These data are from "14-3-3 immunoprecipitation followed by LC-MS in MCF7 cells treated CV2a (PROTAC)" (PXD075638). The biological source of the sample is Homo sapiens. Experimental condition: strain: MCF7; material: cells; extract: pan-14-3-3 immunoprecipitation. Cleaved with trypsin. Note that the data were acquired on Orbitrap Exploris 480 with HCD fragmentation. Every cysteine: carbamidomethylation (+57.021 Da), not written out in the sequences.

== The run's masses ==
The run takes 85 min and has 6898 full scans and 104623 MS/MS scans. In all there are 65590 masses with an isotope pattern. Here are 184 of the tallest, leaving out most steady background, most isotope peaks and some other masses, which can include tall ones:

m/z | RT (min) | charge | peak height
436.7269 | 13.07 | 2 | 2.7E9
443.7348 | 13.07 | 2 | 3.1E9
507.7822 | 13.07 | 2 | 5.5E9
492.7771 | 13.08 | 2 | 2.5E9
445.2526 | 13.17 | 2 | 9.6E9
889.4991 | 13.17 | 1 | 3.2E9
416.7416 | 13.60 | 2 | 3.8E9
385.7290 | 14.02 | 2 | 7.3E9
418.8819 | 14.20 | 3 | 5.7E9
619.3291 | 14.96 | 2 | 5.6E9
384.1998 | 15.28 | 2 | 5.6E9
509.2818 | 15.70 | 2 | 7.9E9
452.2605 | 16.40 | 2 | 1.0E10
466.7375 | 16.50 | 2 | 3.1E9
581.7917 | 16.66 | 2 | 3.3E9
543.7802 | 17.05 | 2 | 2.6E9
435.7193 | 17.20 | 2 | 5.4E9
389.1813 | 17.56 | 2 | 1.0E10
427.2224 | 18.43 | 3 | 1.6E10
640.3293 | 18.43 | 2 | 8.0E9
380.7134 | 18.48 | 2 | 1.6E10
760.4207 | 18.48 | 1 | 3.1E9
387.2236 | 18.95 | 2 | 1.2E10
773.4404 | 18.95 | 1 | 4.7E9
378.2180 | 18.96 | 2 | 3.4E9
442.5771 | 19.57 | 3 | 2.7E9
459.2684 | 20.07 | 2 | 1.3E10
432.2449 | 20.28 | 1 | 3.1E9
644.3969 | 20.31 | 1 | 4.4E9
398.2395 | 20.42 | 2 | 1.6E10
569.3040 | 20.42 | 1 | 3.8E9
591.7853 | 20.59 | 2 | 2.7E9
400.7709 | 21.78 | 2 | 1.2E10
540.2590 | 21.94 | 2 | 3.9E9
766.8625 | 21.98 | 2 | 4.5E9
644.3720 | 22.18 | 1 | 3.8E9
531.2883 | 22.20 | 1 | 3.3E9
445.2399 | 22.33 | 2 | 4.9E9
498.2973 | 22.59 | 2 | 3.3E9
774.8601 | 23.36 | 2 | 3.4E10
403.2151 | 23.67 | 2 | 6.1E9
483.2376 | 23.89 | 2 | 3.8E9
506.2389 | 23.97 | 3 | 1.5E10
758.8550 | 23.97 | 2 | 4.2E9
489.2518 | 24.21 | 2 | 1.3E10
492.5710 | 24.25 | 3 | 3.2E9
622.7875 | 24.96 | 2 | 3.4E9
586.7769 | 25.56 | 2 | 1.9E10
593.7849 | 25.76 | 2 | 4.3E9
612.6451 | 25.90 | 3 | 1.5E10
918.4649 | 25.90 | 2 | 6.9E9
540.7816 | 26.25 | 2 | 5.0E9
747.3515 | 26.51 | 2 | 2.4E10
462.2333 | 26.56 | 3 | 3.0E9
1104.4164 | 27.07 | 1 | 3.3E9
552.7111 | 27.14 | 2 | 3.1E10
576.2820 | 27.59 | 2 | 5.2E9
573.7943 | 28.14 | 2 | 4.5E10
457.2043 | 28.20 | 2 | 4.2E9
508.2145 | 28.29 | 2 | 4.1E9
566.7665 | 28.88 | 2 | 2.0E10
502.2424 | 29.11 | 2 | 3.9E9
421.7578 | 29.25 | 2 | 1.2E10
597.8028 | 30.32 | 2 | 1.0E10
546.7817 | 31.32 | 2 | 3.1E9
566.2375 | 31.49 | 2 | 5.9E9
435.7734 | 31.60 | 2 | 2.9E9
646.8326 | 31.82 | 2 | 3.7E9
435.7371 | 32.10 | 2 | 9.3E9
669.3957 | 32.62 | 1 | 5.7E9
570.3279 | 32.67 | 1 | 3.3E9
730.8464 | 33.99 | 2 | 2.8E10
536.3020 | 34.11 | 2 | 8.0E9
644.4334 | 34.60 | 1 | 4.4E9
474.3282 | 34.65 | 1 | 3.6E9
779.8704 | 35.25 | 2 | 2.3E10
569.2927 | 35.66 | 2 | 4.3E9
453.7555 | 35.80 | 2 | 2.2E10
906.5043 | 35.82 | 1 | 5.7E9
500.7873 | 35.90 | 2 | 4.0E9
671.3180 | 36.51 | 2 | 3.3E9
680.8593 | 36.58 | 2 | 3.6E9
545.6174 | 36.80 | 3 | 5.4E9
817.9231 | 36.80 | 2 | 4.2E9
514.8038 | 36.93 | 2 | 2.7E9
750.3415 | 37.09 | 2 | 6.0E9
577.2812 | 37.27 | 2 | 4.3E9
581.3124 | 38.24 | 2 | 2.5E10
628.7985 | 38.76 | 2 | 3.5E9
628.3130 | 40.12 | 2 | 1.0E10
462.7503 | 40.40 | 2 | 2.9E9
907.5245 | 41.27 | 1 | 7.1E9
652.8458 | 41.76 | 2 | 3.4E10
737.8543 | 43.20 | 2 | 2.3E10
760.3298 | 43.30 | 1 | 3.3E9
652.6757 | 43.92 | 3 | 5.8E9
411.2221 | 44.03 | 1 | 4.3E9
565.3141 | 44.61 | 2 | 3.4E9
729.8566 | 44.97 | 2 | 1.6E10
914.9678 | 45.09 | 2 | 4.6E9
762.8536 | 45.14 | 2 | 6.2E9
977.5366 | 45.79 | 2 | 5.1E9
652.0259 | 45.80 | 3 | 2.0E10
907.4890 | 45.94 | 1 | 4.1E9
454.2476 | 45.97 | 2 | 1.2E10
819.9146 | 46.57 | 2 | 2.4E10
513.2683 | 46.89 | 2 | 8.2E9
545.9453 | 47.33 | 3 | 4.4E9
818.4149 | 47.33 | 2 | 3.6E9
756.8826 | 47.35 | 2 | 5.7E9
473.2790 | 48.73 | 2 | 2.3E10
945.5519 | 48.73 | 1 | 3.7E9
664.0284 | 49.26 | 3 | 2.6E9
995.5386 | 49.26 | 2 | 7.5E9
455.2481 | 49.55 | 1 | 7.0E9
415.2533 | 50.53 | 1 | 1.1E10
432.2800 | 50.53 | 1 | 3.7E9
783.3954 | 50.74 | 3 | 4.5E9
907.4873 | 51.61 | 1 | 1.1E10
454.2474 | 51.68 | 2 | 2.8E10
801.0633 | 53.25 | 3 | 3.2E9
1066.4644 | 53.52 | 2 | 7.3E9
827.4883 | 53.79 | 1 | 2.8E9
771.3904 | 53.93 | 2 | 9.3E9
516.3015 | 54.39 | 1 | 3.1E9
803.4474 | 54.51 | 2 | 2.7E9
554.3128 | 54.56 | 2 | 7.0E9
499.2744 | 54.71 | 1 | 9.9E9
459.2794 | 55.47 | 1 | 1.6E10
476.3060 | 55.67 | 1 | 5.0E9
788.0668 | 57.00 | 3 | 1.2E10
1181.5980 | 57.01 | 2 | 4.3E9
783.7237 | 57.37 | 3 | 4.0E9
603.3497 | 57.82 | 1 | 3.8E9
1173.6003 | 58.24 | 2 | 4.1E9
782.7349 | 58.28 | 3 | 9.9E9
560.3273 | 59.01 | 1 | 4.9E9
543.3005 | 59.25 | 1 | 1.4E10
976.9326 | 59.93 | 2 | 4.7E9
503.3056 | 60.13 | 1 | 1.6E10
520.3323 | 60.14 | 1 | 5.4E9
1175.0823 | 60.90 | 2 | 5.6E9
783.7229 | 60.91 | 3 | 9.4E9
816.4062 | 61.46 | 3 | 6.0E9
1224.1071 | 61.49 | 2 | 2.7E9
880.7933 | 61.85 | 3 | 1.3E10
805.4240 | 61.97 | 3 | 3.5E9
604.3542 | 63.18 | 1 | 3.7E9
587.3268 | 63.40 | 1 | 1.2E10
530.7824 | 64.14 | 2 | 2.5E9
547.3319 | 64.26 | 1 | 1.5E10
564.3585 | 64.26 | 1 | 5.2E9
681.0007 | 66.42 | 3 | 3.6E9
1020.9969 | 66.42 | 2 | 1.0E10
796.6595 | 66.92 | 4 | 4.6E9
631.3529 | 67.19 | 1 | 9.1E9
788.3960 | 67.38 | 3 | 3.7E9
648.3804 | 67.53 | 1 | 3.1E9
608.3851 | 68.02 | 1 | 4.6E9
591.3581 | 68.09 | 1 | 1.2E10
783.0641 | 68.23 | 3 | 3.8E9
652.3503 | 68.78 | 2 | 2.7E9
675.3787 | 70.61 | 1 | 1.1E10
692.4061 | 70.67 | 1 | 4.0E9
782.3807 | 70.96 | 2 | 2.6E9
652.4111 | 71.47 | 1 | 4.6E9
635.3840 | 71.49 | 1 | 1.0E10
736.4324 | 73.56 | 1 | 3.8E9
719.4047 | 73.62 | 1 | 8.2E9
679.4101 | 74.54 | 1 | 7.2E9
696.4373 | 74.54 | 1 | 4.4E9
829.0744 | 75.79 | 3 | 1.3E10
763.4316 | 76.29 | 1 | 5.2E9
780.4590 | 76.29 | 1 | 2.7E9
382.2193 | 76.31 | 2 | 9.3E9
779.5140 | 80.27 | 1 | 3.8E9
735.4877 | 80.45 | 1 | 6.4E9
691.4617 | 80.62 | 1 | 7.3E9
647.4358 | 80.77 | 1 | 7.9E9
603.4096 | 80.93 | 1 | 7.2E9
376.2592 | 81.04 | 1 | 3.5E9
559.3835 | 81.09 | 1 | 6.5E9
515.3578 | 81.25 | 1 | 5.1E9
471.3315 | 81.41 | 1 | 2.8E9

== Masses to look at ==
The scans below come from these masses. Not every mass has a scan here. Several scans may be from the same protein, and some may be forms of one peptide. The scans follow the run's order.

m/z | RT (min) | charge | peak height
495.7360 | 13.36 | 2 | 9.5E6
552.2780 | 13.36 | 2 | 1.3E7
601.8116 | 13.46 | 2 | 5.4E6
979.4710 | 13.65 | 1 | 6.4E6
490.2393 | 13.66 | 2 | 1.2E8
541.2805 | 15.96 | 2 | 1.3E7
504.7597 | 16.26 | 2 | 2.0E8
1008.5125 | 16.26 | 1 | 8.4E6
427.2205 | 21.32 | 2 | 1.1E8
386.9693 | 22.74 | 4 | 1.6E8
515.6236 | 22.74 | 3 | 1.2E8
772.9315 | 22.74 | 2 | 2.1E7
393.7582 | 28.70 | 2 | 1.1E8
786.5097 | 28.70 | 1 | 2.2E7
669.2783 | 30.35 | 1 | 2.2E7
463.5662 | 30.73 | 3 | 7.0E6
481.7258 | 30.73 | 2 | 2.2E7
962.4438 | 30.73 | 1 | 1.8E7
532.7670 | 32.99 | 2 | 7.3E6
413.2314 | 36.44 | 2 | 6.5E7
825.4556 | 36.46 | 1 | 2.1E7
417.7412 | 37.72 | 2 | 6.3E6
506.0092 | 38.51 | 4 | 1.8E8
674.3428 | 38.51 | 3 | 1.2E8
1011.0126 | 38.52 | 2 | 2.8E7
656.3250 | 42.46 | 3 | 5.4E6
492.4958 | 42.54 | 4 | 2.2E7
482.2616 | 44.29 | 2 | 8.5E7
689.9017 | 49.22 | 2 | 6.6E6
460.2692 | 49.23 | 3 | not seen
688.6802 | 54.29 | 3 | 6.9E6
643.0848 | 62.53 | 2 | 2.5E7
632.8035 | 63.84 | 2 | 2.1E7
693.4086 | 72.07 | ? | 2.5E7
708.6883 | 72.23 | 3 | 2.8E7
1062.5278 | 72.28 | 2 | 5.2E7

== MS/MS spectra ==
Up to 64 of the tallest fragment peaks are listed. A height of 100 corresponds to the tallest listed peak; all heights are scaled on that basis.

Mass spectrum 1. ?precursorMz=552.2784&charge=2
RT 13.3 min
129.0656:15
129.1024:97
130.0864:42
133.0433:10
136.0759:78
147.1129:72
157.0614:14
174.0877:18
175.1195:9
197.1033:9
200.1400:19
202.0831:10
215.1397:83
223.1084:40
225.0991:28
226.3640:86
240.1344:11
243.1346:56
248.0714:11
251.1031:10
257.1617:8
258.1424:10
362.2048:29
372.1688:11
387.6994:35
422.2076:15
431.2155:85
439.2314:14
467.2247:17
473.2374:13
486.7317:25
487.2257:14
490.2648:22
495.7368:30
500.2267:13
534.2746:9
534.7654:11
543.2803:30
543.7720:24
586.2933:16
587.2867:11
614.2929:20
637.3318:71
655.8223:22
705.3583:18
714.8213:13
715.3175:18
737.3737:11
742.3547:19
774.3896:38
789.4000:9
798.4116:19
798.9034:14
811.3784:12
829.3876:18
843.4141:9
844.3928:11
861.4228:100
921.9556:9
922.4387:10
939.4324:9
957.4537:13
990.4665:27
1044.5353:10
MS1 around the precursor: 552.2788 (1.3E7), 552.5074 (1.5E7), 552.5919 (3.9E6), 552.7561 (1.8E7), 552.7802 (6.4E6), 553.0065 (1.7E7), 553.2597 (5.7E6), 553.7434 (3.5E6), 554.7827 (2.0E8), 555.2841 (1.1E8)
Labelled peaks:
mz,ion
147.1129,y1
362.2048,y3
490.2648,y4
637.3318,y5
774.3896,y6
387.6994,y6^2
861.4228,y7
431.2155,y7^2
990.4665,y8
495.7368,y8^2
243.1346,b2
467.2247,b4
614.2929,b5
742.3547,b6
829.3876,b7
957.4537,b8
129.1024,y1-H2O
130.0864,y1-NH3
257.1617,y2-H2O
258.1424,y2-NH3
473.2374,y4-NH3
843.4141,y7-H2O
844.3928,y7-NH3
422.2076,y7-H2O^2
486.7317,y8-H2O^2
487.2257,y8-NH3^2
811.3784,b7-H2O
939.4324,b8-H2O
215.1397,a2
439.2314,a4
197.1033,internal-SH-CO
225.0991,internal-SH
372.1688,internal-SHF
500.2267,internal-SHFQ
Assignment: LESHFQSQK
ID confidence: 99%
Could also be: nothing close
From: Unconventional myosin-Vc (MYO5C, Q9NQX4)

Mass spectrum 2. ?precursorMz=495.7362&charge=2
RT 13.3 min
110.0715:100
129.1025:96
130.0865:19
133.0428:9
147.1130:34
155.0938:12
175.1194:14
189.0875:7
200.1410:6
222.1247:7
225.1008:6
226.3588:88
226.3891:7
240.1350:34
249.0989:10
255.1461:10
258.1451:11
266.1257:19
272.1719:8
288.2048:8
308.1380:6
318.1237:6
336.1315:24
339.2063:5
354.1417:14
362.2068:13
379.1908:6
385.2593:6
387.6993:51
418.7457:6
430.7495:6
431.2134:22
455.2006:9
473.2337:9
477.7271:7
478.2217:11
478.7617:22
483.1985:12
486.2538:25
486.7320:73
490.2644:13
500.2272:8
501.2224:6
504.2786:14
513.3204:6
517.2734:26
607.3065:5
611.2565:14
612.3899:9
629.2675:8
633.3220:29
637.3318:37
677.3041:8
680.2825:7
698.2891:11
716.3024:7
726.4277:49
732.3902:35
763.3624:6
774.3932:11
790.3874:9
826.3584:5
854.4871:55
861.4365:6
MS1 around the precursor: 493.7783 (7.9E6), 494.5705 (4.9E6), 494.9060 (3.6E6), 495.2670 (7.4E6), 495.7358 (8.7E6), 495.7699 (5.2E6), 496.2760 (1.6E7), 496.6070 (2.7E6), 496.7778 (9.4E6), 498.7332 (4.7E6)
Compared with scan 1, the neutral mass is about 113.08 Da lighter. The two peak together, so the shorter may have broken off the longer in the ion source. The peaks in common include scan 1's y1, y3, y4, y5, y6, y6^2, y7 and y7^2. Shifted by that mass: scan 1's b4 to 354.1417 (b3 here), b6 to 629.2675 (b5 here), b7 to 716.3024 (b6 here).
Labelled peaks:
mz,ion
147.1130,y1
362.2068,y3
490.2644,y4
637.3318,y5
774.3932,y6
387.6993,y6^2
861.4365,y7
431.2134,y7^2
354.1417,b3
629.2675,b5
716.3024,b6
129.1025,y1-H2O
130.0865,y1-NH3
258.1451,y2-NH3
473.2337,y4-NH3
379.1908,y6-NH3^2
336.1315,b3-H2O
483.1985,b4-H2O
611.2565,b5-H2O
698.2891,b6-H2O
826.3584,b7-H2O
189.0875,a2
486.7320,prec-H2O^2
225.1008,internal-SH
500.2272,internal-SHFQ
110.0715,H immonium
Assignment: ESHFQSQK
ID confidence: 99%
Could also be: nothing close
From: Unconventional myosin-Vc (MYO5C, Q9NQX4)

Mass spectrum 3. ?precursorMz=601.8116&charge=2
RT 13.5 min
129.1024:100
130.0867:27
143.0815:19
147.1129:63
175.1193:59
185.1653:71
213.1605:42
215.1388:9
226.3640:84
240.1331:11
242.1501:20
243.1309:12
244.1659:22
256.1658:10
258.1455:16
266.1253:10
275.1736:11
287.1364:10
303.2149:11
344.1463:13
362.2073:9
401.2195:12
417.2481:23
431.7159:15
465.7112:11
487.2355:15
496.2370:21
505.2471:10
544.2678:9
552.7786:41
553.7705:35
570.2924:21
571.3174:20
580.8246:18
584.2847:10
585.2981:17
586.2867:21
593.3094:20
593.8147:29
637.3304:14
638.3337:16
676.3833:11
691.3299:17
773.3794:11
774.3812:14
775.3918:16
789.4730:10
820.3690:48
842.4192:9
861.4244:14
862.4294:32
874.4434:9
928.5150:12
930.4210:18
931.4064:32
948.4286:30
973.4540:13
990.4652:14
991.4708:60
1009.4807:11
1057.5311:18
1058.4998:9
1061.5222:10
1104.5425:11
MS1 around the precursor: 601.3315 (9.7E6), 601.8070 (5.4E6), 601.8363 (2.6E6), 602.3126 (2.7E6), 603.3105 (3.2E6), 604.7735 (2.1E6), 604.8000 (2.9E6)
Relative to scan 1, the neutral mass is about 99.07 Da heavier. Shared peaks include that scan's y1, y3, y5, y6, y7 and y8.
Labelled peaks:
mz,ion
147.1129,y1
275.1736,y2
362.2073,y3
637.3304,y5
774.3812,y6
861.4244,y7
990.4652,y8
213.1605,b2
129.1024,y1-H2O
130.0867,y1-NH3
258.1455,y2-NH3
185.1653,a2
Assignment: VLESHFQSQK
ID confidence: 99%
Could also be: nothing close
From: Unconventional myosin-Vc (MYO5C, Q9NQX4)
Likely co-fragmented peptide: AALQEEEQASK, 2+, precursor 602.30. Ions: b2 143.0815, b3 256.1658, y6 691.3299, y7 820.3690, y8 948.4286

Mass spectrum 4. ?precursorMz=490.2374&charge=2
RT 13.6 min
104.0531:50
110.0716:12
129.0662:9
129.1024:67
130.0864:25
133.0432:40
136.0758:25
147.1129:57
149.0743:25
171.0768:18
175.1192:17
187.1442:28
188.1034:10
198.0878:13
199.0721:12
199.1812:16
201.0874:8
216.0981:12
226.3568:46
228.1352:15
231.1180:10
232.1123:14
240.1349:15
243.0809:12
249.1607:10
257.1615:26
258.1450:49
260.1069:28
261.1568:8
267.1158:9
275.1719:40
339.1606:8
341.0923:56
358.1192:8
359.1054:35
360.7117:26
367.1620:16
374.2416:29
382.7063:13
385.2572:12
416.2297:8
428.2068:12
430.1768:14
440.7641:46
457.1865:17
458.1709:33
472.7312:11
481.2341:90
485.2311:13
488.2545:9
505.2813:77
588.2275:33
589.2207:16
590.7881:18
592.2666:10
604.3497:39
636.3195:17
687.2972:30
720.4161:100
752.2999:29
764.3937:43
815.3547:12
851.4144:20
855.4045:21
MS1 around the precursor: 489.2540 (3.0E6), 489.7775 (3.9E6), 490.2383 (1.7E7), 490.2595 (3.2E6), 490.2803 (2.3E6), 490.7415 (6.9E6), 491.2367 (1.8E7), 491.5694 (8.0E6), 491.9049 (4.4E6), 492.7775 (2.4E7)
Labelled peaks:
mz,ion
147.1129,y1
275.1719,y2
374.2416,y3
505.2813,y4
604.3497,y5
851.4144,y7
216.0981,b2
129.1024,y1-H2O
130.0864,y1-NH3
257.1615,y2-H2O
258.1450,y2-NH3
488.2545,y4-NH3
198.0878,b2-H2O
199.0721,b2-NH3
358.1192,b3-H2O
359.1054,b3-NH3
457.1865,b4-H2O
458.1709,b4-NH3
588.2275,b5-H2O
687.2972,b6-H2O
815.3547,b7-H2O
188.1034,a2
481.2341,prec-H2O^2
228.1352,internal-VQ
231.1180,internal-VM
232.1123,internal-CV-CO
260.1069,internal-CV
104.0531,M immonium
133.0432,C(cam) immonium
Assignment: QSCVMVQK
ID confidence: 99%
Could also be: nothing close
From: Unconventional myosin-Vc (MYO5C, Q9NQX4)

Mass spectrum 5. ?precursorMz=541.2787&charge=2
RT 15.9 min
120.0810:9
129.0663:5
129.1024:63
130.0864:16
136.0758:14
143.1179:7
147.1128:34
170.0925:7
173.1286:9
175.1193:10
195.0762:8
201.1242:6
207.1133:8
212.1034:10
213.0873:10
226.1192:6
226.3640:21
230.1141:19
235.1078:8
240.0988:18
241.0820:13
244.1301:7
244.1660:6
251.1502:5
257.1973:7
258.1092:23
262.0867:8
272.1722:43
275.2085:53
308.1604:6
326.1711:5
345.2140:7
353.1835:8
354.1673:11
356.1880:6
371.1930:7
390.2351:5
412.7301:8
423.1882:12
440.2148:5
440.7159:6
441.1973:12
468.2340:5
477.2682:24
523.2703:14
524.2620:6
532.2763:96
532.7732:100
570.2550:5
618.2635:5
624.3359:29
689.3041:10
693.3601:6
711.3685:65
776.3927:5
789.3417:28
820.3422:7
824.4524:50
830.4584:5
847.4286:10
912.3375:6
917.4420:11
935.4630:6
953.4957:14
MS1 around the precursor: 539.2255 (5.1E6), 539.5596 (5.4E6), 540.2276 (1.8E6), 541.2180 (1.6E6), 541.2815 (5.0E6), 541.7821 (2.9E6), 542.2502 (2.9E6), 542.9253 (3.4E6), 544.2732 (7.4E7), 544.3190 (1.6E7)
Labelled peaks:
mz,ion
147.1128,y1
275.2085,y2
390.2351,y3
477.2682,y4
624.3359,y5
711.3685,y6
356.1880,y6^2
824.4524,y7
412.7301,y7^2
953.4957,y8
258.1092,b2
371.1930,b3
129.1024,y1-H2O
130.0864,y1-NH3
257.1973,y2-H2O
693.3601,y6-H2O
240.0988,b2-H2O
241.0820,b2-NH3
353.1835,b3-H2O
354.1673,b3-NH3
440.2148,b4-H2O
441.1973,b4-NH3
789.3417,b7-H2O
917.4420,b8-H2O
230.1141,a2
532.2763,prec-H2O^2
532.7732,prec-NH3^2
173.1286,internal-LS-CO
201.1242,internal-LS
207.1133,internal-SF-CO
235.1078,internal-SF
244.1301,internal-DK
120.0810,F immonium
Assignment: QELSFSDKK
ID confidence: 99%
Could also be: nothing close
From: Unconventional myosin-Vc (MYO5C, Q9NQX4)

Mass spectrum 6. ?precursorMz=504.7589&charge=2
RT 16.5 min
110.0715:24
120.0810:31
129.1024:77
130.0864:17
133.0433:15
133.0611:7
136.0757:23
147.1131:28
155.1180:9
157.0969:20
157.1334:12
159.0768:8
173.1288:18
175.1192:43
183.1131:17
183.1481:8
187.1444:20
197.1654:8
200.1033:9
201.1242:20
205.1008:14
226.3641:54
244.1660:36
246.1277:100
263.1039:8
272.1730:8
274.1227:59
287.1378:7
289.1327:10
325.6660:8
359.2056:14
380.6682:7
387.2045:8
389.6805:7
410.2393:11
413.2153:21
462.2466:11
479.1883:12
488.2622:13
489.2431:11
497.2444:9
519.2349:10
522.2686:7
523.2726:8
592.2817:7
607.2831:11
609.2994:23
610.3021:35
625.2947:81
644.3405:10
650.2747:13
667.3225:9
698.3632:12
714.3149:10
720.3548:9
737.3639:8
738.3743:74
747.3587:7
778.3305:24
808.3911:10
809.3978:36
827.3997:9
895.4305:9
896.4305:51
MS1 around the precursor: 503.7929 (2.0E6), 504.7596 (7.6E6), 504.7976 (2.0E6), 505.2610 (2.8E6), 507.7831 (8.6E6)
Labelled peaks:
mz,ion
175.1192,y1
359.2056,y3
522.2686,y4
609.2994,y5
737.3639,y6
808.3911,y7
895.4305,y8
201.1242,b2
747.3587,b7
592.2817,y5-NH3
183.1131,b2-H2O
173.1288,a2
244.1660,a3
136.0757,Y immonium
Assignment: ISAQSYPSR
ID confidence: 99%
Could also be: nothing close
From: Unconventional myosin-Vc (MYO5C, Q9NQX4)

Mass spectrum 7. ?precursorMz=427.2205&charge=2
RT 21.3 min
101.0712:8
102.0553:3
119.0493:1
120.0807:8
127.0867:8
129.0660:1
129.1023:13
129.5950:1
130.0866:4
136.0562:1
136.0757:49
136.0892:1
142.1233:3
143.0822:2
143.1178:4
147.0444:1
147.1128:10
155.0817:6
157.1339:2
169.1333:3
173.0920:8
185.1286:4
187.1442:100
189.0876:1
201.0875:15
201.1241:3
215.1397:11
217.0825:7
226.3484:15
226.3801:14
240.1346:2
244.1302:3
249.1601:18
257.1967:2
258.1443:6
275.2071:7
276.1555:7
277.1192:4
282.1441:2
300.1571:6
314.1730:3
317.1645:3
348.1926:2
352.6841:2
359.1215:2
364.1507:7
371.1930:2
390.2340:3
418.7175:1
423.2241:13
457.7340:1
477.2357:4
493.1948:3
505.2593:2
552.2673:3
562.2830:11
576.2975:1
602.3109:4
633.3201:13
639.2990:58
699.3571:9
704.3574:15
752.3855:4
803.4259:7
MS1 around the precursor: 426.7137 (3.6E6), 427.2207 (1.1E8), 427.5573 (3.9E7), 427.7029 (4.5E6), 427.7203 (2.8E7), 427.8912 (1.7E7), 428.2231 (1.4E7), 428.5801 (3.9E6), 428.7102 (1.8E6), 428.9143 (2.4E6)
Labelled peaks:
mz,ion
147.1128,y1
276.1555,y2
423.2241,y3
552.2673,y4
639.2990,y5
752.3855,y6
215.1397,b2
129.1023,y1-H2O
130.0866,y1-NH3
258.1443,y2-H2O
187.1442,a2
189.0876,internal-SE-CO
201.1241,internal-IS
217.0825,internal-SE
277.1192,internal-EF
364.1507,internal-SEF
493.1948,internal-SEFE
102.0553,E immonium
120.0807,F immonium
Assignment: TISEFEK
ID confidence: 99%
Could also be: nothing close
From: Unconventional myosin-Vc (MYO5C, Q9NQX4)
Likely co-fragmented peptide: YLAEVAAGDDKK, 3+, precursor 427.22. Ions: y2 275.2071, b3 348.1926, y3 390.2340, b4 477.2357, y4 505.2593, y5 562.2830, y6 633.3201, y7 704.3574, y8 803.4259

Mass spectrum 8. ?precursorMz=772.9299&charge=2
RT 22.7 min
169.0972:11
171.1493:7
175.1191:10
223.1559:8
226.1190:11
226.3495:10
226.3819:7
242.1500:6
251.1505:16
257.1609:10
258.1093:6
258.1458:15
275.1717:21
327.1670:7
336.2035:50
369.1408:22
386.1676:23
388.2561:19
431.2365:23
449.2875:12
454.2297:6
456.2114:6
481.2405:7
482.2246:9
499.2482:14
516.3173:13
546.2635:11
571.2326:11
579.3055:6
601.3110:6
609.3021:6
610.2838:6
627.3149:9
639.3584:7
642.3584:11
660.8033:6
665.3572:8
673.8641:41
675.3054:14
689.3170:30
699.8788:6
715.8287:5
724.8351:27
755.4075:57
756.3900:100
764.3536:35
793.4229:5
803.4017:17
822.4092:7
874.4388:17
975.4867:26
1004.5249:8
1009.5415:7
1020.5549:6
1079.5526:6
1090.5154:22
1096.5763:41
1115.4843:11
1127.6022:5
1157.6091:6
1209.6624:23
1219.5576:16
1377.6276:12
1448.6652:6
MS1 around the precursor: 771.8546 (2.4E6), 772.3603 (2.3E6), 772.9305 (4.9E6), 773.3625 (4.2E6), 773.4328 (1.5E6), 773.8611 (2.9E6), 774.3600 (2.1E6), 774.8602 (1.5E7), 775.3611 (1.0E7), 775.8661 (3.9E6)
Labelled peaks:
mz,ion
275.1717,y2
388.2561,y3
639.3584,y5
1009.5415,y8
1096.5763,y9
1209.6624,y10
673.8641,y11^2
336.2035,b3
449.2875,b4
793.4229,b7
1020.5549,b9
1157.6091,b10
579.3055,b10^2
699.8788,b12^2
257.1609,y2-H2O
258.1458,y2-NH3
1079.5526,y9-NH3
171.1493,a2
Assignment: VVHLSQEINHLQK
ID confidence: 99%
Could also be: nothing close
From: Unconventional myosin-Vc (MYO5C, Q9NQX4)

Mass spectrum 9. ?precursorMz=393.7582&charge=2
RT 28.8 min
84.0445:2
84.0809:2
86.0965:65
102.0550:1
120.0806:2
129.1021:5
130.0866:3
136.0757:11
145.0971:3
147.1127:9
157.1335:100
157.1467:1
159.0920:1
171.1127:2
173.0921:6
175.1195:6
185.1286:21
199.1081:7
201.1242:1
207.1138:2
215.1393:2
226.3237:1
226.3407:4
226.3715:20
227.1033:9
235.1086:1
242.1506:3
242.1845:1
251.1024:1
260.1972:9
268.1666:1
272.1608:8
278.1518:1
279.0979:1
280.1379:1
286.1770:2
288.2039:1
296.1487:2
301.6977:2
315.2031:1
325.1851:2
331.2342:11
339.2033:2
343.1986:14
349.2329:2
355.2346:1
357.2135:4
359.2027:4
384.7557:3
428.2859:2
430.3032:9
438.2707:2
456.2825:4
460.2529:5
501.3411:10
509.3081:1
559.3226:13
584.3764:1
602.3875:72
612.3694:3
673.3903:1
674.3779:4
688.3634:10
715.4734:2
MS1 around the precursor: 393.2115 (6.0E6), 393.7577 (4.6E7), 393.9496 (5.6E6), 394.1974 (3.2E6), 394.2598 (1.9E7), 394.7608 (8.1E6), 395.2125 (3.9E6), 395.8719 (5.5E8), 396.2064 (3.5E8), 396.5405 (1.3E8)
Labelled peaks:
mz,ion
147.1127,y1
260.1972,y2
331.2342,y3
430.3032,y4
501.3411,y5
602.3875,y6
301.6977,y6^2
715.4734,y7
185.1286,b2
286.1770,b3
357.2135,b4
456.2825,b5
129.1021,y1-H2O
130.0866,y1-NH3
242.1845,y2-H2O
584.3764,y6-H2O
349.2329,y7-H2O^2
268.1666,b3-H2O
339.2033,b4-H2O
438.2707,b5-H2O
509.3081,b6-H2O
157.1335,a2
428.2859,a5
384.7557,prec-H2O^2
145.0971,internal-TA-CO
171.1127,internal-AV
173.0921,internal-TA
215.1393,internal-IT
242.1506,internal-AVA
272.1608,internal-TAV
343.1986,internal-TAVA
355.2346,internal-AVAL
84.0809,K-NH3 immonium
86.0965,L/I immonium
Assignment: AITAVALK
ID confidence: 98%
Could also be: nothing close
From: Unconventional myosin-Vc (MYO5C, Q9NQX4) (or a close relative)

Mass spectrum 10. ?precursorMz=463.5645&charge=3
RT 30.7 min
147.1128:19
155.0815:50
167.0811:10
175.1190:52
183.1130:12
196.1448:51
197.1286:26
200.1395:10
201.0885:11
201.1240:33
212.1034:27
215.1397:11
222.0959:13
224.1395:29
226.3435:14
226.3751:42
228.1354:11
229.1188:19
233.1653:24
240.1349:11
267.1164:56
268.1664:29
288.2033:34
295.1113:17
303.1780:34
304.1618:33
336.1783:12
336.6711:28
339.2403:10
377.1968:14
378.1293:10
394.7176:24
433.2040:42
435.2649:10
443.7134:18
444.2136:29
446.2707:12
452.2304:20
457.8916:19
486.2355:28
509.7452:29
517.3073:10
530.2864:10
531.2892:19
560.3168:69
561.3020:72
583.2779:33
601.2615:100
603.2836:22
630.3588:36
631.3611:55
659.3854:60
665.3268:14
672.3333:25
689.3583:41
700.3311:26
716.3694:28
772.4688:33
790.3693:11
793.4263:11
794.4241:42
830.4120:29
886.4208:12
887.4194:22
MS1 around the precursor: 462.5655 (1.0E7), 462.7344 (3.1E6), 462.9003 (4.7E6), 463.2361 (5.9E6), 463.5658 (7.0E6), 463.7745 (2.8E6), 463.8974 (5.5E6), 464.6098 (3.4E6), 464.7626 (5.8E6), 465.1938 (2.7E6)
Labelled peaks: none made
Assignment: no confident match

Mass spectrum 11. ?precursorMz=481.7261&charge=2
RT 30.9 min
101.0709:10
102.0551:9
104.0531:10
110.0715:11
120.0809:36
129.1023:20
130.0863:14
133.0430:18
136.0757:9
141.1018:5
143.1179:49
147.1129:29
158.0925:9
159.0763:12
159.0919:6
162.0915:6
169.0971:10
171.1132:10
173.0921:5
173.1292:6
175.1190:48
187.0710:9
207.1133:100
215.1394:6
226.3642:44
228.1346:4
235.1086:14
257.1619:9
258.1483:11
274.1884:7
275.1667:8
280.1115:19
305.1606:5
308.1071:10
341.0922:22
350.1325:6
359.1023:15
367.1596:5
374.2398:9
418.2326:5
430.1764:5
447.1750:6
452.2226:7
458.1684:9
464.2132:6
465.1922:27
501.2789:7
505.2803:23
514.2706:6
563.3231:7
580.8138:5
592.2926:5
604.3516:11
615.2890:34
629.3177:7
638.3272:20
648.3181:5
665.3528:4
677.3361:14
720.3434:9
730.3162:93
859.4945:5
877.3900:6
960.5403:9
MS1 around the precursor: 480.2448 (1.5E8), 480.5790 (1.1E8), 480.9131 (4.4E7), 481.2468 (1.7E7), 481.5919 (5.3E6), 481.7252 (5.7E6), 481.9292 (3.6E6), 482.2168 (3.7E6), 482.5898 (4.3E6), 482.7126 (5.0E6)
Compared with scan 4, this peptide measures about 17.02 Da lighter. The peaks in common include scan 4's y1, y3, y4 and y5.
Labelled peaks:
mz,ion
147.1129,y1
374.2398,y3
505.2803,y4
604.3516,y5
359.1023,b3
458.1684,b4
129.1023,y1-H2O
130.0863,y1-NH3
257.1619,y2-H2O
258.1483,y2-NH3
341.0922,b3-H2O
430.1764,a4
101.0709,Q immonium
104.0531,M immonium
133.0430,C(cam) immonium
Assignment: [Gln->pyro-Glu]-QSCVMVQK
ID confidence: 99%
Could also be: nothing close
From: Unconventional myosin-Vc (MYO5C, Q9NQX4)

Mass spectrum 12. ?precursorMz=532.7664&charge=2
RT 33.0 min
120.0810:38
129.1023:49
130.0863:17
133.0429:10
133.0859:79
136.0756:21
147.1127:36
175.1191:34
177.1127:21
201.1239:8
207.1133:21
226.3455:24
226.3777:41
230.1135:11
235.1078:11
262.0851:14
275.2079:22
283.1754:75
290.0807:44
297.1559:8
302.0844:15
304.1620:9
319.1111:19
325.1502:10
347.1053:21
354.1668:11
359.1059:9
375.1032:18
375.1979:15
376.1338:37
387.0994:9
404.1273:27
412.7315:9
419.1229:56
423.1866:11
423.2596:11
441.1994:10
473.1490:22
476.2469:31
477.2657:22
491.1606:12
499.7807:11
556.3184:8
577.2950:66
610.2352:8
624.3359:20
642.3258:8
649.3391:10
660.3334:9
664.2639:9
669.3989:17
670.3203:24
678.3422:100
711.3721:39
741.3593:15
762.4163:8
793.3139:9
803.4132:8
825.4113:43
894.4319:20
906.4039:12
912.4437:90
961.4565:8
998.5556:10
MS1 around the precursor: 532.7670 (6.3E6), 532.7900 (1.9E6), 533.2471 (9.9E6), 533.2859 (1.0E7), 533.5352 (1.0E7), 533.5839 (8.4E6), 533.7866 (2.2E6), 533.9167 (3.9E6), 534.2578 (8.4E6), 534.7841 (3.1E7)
Against scan 5, this peptide measures about 17.02 Da lighter. The peaks in common include scan 5's y1, y2, y4, y5, y6 and y7^2. Shifted by that mass: scan 5's b3 to 354.1668.
Labelled peaks:
mz,ion
147.1127,y1
275.2079,y2
477.2657,y4
624.3359,y5
711.3721,y6
412.7315,y7^2
354.1668,b3
441.1994,b4
129.1023,y1-H2O
130.0863,y1-NH3
304.1620,y5-NH3^2
423.1866,b4-H2O
120.0810,F immonium
Assignment: [Gln->pyro-Glu]-QELSFSDKK
ID confidence: 99%
Could also be: nothing close
From: Unconventional myosin-Vc (MYO5C, Q9NQX4)

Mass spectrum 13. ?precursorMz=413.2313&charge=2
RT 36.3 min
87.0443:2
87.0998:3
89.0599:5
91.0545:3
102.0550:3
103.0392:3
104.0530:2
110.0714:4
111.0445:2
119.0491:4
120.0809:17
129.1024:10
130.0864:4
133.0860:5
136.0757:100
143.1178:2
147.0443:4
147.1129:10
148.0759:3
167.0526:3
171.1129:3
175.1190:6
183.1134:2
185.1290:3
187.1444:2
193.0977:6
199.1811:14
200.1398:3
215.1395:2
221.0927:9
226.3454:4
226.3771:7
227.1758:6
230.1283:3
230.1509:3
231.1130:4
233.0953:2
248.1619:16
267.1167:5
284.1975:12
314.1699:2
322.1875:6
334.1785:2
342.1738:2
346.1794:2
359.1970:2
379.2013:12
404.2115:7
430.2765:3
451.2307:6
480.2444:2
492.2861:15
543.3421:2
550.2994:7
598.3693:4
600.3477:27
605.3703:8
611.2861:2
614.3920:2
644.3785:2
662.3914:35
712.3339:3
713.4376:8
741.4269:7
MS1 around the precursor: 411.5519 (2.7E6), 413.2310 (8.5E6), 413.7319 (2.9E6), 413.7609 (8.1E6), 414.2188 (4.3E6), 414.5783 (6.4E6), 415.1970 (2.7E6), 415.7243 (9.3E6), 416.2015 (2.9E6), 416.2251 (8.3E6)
Labelled peaks:
mz,ion
147.1129,y1
248.1619,y2
379.2013,y3
492.2861,y4
605.3703,y5
662.3914,y6
221.0927,b2
334.1785,b3
129.1024,y1-H2O
130.0864,y1-NH3
230.1509,y2-H2O
644.3785,y6-H2O
193.0977,a2
143.1178,internal-GI-CO
171.1129,internal-GI
199.1811,internal-IL-CO
227.1758,internal-IL
233.0953,internal-MT
284.1975,internal-GIL
346.1794,internal-LMT
104.0530,M immonium
136.0757,Y immonium
Assignment: YGILMTK
ID confidence: 99%
Could also be: nothing close
From: Unconventional myosin-Vc (MYO5C, Q9NQX4)

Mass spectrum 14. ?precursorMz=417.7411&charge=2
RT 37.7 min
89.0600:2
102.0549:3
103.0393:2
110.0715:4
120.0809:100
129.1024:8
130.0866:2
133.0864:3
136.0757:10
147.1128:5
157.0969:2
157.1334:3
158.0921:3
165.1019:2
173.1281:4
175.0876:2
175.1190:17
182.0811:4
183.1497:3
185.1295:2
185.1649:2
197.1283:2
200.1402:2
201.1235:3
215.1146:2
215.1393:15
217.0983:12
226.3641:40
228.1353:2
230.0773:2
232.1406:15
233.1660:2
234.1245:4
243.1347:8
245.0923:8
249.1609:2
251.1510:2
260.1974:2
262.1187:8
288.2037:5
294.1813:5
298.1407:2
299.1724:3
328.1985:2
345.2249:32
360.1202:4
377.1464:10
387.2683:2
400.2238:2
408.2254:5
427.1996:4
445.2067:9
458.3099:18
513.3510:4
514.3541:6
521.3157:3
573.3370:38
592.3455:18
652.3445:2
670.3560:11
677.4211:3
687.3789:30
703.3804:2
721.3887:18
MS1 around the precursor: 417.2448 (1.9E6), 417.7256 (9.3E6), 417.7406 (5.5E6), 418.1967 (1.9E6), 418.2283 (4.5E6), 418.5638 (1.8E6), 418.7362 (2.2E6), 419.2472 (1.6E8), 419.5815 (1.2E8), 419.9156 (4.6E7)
Labelled peaks:
mz,ion
147.1128,y1
294.1813,y2
408.2254,y3
592.3455,y5
721.3887,y6
243.1347,b2
129.1024,y1-H2O
130.0866,y1-NH3
703.3804,y6-H2O
670.3560,b6-H2O
215.1393,a2
299.1724,internal-ALN
102.0549,E immonium
120.0809,F immonium
Assignment: IEALNFK
ID confidence: 99%
Could also be: nothing close
From: Unconventional myosin-Vc (MYO5C, Q9NQX4)

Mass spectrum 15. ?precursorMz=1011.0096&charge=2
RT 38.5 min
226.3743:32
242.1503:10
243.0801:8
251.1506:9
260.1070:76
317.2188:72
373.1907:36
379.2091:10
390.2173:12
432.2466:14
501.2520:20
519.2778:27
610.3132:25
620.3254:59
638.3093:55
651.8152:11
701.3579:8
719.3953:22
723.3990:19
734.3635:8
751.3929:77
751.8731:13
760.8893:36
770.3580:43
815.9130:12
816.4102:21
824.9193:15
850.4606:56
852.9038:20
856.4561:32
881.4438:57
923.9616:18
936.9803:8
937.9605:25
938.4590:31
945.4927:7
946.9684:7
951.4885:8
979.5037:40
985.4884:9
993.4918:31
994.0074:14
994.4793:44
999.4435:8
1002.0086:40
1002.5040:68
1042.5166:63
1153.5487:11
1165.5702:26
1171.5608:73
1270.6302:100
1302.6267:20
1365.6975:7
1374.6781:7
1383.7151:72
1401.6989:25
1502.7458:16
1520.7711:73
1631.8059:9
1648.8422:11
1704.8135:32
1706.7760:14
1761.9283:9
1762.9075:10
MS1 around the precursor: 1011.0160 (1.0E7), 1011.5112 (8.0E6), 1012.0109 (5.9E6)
Labelled peaks:
mz,ion
317.2188,y3
432.2466,y4
519.2778,y5
620.3254,y6
719.3953,y7
856.4561,y8
985.4884,y9
1042.5166,y10
1171.5608,y11
1270.6302,y12
1383.7151,y13
1520.7711,y14
760.8893,y14^2
1648.8422,y15
824.9193,y15^2
1761.9283,y16
945.4927,y17^2
260.1070,b2
373.1907,b3
501.2520,b4
638.3093,b5
751.3929,b6
850.4606,b7
979.5037,b8
1165.5702,b10
1302.6267,b11
651.8152,b11^2
1401.6989,b12
701.3579,b12^2
1502.7458,b13
751.8731,b13^2
1704.8135,b15
852.9038,b15^2
937.9605,b17^2
1153.5487,y11-H2O
1365.6975,y13-H2O
1631.8059,y15-NH3
815.9130,y15-H2O^2
816.4102,y15-NH3^2
936.9803,y17-NH3^2
243.0801,b2-NH3
734.3635,b6-NH3
610.3132,a5
723.3990,a6
1002.0086,prec-H2O^2
1002.5040,prec-NH3^2
242.1503,internal-QL
251.1506,internal-HL
379.2091,internal-LQH
938.4590,b17^2 isotope
Assignment: MQLQHLVEGEHVTSDGLK
ID confidence: 99%
Could also be: nothing close
From: Unconventional myosin-Vc (MYO5C, Q9NQX4)

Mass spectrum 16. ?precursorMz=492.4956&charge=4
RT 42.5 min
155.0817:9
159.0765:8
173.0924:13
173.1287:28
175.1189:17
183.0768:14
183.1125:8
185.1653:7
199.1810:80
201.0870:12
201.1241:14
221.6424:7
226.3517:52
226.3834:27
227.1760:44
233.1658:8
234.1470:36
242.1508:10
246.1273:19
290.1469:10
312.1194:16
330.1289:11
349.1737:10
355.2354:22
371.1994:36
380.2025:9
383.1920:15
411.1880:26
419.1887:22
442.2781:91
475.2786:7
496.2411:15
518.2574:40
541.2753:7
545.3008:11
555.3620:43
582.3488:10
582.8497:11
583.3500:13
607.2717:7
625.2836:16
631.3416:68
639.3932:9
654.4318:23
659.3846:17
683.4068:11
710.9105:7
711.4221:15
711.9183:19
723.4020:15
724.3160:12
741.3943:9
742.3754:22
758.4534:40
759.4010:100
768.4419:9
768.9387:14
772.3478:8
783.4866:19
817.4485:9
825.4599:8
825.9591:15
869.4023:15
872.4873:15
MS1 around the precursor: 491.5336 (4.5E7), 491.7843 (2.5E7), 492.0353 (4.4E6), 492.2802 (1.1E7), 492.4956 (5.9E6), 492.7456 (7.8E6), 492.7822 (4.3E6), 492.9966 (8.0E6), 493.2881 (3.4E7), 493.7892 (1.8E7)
Labelled peaks:
mz,ion
234.1470,y2
349.1737,y3
496.2411,y4
625.2836,y5
772.3478,y6
869.4023,y7
607.2717,y5-H2O
541.2753,b9-NH3^2
246.1273,a2
Assignment: CIKPNDEKLPFEFDSK
ID confidence: 90%
Could also be: nothing close
From: Unconventional myosin-Vc (MYO5C, Q9NQX4)
Likely co-fragmented peptide: LLQLVEDR, 2+, precursor 493.29. Ions: y1 175.1189, b2 227.1760, y2 290.1469, b3 355.2354, y3 419.1887, y4 518.2574, y5 631.3416, y6 759.4010, y7 872.4873

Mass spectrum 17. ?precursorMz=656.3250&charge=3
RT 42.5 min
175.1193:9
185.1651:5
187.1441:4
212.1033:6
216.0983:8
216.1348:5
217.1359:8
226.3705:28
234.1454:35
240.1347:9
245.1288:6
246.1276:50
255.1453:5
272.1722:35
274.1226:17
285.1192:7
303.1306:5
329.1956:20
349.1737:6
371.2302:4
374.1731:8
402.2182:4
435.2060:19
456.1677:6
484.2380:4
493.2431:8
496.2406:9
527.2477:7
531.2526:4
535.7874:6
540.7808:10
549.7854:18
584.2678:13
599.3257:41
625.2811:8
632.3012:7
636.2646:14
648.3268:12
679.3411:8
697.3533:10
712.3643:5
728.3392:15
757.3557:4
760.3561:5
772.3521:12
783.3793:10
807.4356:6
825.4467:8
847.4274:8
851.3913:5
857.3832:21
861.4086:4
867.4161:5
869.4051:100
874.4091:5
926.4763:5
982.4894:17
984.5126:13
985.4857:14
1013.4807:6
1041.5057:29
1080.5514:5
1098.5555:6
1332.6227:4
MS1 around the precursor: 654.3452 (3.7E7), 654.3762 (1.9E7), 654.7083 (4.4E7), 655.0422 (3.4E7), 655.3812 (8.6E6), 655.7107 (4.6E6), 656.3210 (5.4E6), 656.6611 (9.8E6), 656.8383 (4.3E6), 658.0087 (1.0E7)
The same neutral mass as scan 16, at another charge and at about the same time. Shared peaks include that scan's y2, y3, y4, y5, y6 and y7.
Labelled peaks:
mz,ion
234.1454,y2
349.1737,y3
496.2406,y4
625.2811,y5
772.3521,y6
869.4051,y7
435.2060,y7^2
982.4894,y8
783.3793,y13^2
847.4274,y14^2
274.1226,b2
402.2182,b3
728.3392,b6
857.3832,b7
985.4857,b8
493.2431,b8^2
1098.5555,b9
549.7854,b9^2
867.4161,b14^2
216.1348,y2-H2O
851.3913,y7-H2O
484.2380,b8-H2O^2
1080.5514,b9-H2O
540.7808,b9-H2O^2
246.1276,a2
212.1033,internal-PN
217.1359,internal-PF-CO
245.1288,internal-PF
371.2302,internal-EKL
374.1731,internal-PFE
584.2678,internal-PNDEK
636.2646,internal-PFEFD
697.3533,internal-PNDEKL
Assignment: CIKPNDEKLPFEFDSK
ID confidence: 99%
Could also be: nothing close
From: Unconventional myosin-Vc (MYO5C, Q9NQX4)
Likely co-fragmented peptide: SQSLPNSLDYTQTSDPGR, 3+, precursor 655.98. Ions: y1 175.1193, b2 216.0983, b3 303.1306, y3 329.1956, y5 531.2526, y6 632.3012, y7 760.3561, y8 861.4086

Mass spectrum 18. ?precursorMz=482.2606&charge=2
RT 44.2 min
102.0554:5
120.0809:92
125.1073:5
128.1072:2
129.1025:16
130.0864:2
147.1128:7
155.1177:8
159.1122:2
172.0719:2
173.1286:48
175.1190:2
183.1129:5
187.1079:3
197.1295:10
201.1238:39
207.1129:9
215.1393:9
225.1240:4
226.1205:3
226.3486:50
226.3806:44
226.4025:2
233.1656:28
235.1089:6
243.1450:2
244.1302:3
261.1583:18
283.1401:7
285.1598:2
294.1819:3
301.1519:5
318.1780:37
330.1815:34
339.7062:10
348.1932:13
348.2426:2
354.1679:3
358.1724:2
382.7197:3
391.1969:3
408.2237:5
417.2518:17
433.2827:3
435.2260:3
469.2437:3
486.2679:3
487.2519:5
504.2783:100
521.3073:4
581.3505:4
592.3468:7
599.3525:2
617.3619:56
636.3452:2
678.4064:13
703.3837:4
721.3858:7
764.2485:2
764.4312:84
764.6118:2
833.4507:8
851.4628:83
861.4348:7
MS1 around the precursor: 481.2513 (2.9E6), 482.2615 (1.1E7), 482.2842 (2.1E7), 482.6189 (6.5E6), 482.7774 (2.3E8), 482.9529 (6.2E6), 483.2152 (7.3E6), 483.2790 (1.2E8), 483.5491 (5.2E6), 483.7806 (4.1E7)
Compared with scan 14, the neutral mass is about 129.04 Da heavier. Shared peaks include that scan's y1, y2, y3, y5 and y6.
Labelled peaks:
mz,ion
147.1128,y1
294.1819,y2
408.2237,y3
521.3073,y4
261.1583,y4^2
592.3468,y5
721.3858,y6
129.1025,y1-H2O
130.0864,y1-NH3
391.1969,y3-NH3
504.2783,y4-NH3
703.3837,y6-H2O
225.1240,b2-H2O
354.1679,b3-H2O
102.0554,a1
215.1393,a2
120.0809,F immonium
Assignment: EIEALNFK
ID confidence: 99%
Could also be: nothing close
From: Unconventional myosin-Vc (MYO5C, Q9NQX4)
Likely co-fragmented peptide: LSFISVGNK, 2+, precursor 482.78. Ions: b2 201.1238, y3 318.1780, b3 348.1932, y6 617.3619, y7 764.4312, y8 851.4628

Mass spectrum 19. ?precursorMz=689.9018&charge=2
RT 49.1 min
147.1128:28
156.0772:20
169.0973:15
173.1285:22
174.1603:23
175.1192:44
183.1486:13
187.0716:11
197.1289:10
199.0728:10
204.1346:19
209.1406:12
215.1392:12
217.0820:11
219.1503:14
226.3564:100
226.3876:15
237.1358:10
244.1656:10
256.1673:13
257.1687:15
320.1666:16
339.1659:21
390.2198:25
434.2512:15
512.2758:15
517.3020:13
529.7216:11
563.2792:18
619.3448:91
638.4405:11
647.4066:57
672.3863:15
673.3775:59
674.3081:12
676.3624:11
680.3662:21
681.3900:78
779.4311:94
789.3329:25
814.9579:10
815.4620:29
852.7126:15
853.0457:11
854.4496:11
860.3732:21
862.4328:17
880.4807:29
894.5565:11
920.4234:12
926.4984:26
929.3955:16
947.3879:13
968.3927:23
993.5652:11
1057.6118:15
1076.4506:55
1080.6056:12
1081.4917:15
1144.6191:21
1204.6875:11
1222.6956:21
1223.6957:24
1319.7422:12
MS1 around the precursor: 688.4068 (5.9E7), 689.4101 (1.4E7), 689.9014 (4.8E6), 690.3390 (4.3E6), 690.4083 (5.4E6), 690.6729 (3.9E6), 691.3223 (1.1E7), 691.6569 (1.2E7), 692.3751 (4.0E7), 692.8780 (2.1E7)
Labelled peaks:
mz,ion
175.1192,y1
854.4496,y6
1080.6056,y8
1222.6956,y10
638.4405,b6
894.5565,b8
1057.6118,b9
1204.6875,b10
681.3900,prec-NH3^2
1223.6957,y10 isotope
Assignment: RAALIIQQYFR
ID confidence: 90%
Could also be: nothing close
From: Unconventional myosin-Vc (MYO5C, Q9NQX4)

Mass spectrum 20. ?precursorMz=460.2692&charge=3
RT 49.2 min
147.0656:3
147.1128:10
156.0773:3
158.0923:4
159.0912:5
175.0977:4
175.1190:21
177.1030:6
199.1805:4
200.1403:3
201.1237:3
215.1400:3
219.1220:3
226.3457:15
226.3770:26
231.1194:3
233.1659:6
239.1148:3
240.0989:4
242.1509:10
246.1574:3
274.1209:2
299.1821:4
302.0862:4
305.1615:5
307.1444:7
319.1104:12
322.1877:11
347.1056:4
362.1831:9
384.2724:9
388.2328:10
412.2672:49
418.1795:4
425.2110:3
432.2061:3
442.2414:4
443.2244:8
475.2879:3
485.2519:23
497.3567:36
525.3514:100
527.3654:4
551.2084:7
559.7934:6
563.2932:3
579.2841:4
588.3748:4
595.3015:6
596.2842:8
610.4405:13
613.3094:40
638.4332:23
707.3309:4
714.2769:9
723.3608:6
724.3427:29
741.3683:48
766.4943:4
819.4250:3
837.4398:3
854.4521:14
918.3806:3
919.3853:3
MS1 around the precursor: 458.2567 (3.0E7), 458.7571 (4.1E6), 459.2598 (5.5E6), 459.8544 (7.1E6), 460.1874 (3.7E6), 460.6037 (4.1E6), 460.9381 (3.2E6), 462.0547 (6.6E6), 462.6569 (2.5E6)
Same neutral mass as scan 19, at another charge and at about the same time. Recurring here: that scan's b6, y1 and y6.
Labelled peaks:
mz,ion
175.1190,y1
322.1877,y2
485.2519,y3
613.3094,y4
741.3683,y5
854.4521,y6
299.1821,b3
412.2672,b4
525.3514,b5
638.4332,b6
766.4943,b7
158.0923,y1-NH3
305.1615,y2-NH3
595.3015,y4-H2O
596.2842,y4-NH3
724.3427,y5-NH3
384.2724,a4
497.3567,a5
610.4405,a6
242.1509,internal-IQ
Assignment: RAALIIQQYFR
ID confidence: 99%
Could also be: nothing close
From: Unconventional myosin-Vc (MYO5C, Q9NQX4)

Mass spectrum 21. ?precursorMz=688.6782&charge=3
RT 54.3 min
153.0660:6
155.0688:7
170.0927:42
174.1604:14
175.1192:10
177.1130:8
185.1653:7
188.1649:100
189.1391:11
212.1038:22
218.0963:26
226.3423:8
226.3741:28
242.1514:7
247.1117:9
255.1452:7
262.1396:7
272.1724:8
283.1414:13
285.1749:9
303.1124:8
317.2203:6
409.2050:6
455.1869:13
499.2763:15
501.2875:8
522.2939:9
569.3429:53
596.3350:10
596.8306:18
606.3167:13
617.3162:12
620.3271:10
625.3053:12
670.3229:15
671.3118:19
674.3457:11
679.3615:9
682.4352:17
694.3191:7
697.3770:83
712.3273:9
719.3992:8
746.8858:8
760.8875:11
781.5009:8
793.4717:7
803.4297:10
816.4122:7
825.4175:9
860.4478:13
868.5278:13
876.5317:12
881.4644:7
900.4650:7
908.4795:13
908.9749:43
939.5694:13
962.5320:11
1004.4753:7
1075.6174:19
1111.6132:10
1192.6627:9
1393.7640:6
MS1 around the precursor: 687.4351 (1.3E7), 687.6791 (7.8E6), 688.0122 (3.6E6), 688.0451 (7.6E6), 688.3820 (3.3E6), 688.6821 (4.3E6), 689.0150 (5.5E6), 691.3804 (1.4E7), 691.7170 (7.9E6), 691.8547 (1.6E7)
Labelled peaks:
mz,ion
317.2203,y3
620.3271,y6
719.3992,y7
760.8875,y14^2
881.4644,y16^2
303.1124,b2
816.4122,y15-NH3^2
Assignment: [Carbamyl]-MQLQHLVEGEHVTSDGLK
ID confidence: 30%
Could also be: another sequence or form, probability 70%
From: Unconventional myosin-Vc (MYO5C, Q9NQX4), if the peptide is right

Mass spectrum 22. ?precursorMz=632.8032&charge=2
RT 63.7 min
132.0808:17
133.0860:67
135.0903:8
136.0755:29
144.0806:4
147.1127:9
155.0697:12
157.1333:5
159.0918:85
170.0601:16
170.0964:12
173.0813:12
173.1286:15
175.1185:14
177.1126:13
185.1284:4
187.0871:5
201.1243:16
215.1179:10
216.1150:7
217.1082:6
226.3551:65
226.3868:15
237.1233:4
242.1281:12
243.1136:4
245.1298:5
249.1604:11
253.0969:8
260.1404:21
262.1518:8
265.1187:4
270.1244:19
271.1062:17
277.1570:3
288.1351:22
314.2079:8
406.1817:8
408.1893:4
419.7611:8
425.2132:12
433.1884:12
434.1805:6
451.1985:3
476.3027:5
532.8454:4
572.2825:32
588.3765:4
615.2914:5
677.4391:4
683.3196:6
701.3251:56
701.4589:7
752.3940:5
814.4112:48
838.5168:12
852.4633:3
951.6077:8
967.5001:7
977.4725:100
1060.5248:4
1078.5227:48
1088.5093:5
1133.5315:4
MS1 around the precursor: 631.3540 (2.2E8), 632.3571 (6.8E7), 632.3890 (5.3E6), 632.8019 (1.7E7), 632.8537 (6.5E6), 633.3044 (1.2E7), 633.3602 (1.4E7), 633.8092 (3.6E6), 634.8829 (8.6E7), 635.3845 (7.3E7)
Labelled peaks:
mz,ion
175.1185,y1
262.1518,y2
425.2132,y3
572.2825,y4
701.3251,y5
814.4112,y6
977.4725,y7
1078.5227,y8
288.1351,b2
451.1985,b3
408.1893,y3-NH3
683.3196,y5-H2O
270.1244,b2-H2O
433.1884,b3-H2O
260.1404,a2
237.1233,internal-TY-CO
249.1604,internal-YI-CO
265.1187,internal-TY
277.1570,internal-YI
136.0755,Y immonium
159.0918,W immonium
Assignment: WTYIEFYSR
ID confidence: 99%
Could also be: nothing close
From: Unconventional myosin-Vc (MYO5C, Q9NQX4)

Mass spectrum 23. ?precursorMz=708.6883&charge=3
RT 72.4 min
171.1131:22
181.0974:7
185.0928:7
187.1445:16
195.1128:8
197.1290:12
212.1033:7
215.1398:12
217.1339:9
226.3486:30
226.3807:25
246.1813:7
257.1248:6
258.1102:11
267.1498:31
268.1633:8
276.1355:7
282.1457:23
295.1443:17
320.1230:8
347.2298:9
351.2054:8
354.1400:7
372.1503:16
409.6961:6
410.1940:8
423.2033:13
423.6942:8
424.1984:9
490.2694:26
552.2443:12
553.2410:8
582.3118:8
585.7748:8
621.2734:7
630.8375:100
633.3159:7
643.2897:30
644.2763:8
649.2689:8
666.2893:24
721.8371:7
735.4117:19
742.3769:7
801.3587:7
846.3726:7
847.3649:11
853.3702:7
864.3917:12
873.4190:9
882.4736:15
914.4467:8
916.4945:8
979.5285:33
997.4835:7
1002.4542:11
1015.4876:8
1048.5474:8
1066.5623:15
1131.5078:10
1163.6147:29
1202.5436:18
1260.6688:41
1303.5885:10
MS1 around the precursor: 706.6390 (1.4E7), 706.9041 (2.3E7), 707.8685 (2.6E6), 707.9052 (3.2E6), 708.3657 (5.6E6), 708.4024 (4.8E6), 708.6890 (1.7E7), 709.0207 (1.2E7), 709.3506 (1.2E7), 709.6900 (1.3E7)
Labelled peaks:
mz,ion
246.1813,y2
347.2298,y3
735.4117,y7
882.4736,y8
979.5285,y9
490.2694,y9^2
1066.5623,y10
1163.6147,y11
582.3118,y11^2
1260.6688,y12
630.8375,y12^2
295.1443,b2
423.2033,b3
552.2443,b4
666.2893,b5
864.3917,b7
1048.5474,y10-H2O
649.2689,b5-NH3
846.3726,b7-H2O
847.3649,b7-NH3
267.1498,a2
185.0928,internal-PS
187.1445,internal-IT-CO
195.1128,internal-PP
197.1290,internal-IT-H2O
212.1033,internal-NP
215.1398,internal-IT
258.1102,internal-QE
276.1355,internal-FQ
282.1457,internal-PPS
354.1400,internal-QEN-H2O
372.1503,internal-QEN
Assignment: FFQENPTPPSPFGSMITVK
ID confidence: 99%
Could also be: nothing close
From: Unconventional myosin-Vc (MYO5C, Q9NQX4)

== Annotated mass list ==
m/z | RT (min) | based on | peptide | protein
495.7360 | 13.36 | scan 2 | ESHFQSQK | MYO5C
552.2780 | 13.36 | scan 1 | LESHFQSQK | MYO5C
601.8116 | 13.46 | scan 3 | VLESHFQSQK | MYO5C
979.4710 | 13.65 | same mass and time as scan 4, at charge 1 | QSCVMVQK | MYO5C
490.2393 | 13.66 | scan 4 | QSCVMVQK | MYO5C
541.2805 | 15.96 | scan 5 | QELSFSDKK | MYO5C
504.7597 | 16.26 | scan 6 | ISAQSYPSR | MYO5C
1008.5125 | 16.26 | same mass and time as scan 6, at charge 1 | ISAQSYPSR | MYO5C
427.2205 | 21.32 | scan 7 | TISEFEK | MYO5C
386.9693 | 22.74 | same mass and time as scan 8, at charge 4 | VVHLSQEINHLQK | MYO5C
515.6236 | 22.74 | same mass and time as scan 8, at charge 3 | VVHLSQEINHLQK | MYO5C
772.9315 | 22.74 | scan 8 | VVHLSQEINHLQK | MYO5C
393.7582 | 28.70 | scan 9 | AITAVALK | MYO5C (or a close relative)
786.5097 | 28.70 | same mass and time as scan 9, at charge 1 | AITAVALK | MYO5C (or a close relative)
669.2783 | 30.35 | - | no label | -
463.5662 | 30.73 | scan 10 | no label | -
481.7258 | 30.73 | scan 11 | [Gln->pyro-Glu]-QSCVMVQK | MYO5C
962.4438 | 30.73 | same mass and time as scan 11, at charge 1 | [Gln->pyro-Glu]-QSCVMVQK | MYO5C
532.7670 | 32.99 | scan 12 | [Gln->pyro-Glu]-QELSFSDKK | MYO5C
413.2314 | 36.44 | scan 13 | YGILMTK | MYO5C
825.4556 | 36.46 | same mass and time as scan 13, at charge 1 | YGILMTK | MYO5C
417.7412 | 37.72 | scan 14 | IEALNFK | MYO5C
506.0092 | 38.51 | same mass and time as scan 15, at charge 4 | MQLQHLVEGEHVTSDGLK | MYO5C
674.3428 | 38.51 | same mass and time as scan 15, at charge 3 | MQLQHLVEGEHVTSDGLK | MYO5C
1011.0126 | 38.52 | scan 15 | MQLQHLVEGEHVTSDGLK | MYO5C
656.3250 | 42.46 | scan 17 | CIKPNDEKLPFEFDSK | MYO5C
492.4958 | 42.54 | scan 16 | CIKPNDEKLPFEFDSK | MYO5C
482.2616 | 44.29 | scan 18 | EIEALNFK | MYO5C
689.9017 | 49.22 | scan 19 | RAALIIQQYFR | MYO5C
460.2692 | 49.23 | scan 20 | RAALIIQQYFR | MYO5C
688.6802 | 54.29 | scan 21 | [Carbamyl]-MQLQHLVEGEHVTSDGLK (only a guess) | MYO5C, if the peptide is right
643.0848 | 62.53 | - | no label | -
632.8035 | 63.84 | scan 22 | WTYIEFYSR | MYO5C
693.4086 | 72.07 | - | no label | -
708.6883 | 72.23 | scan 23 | FFQENPTPPSPFGSMITVK | MYO5C
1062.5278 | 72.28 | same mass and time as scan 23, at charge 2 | FFQENPTPPSPFGSMITVK | MYO5C

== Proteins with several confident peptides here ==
- Scans 1, 2, 3, 4, 5, 6, 7, 8, 9, 11, 12, 13, 14, 15, 16, 17, 18, 19, 20, 22 and 23: 17 peptides of Unconventional myosin-Vc (MYO5C, Q9NQX4). These scans cover residues 589-607, 649-664, 681-714, 758-765, 781-791, 799-806, 1041-1058, 1070-1076, 1150-1159 and 1165-1185 of its 1742 residues. 1 of the peptides could also come from a close relative. Scan 21 may belong here too.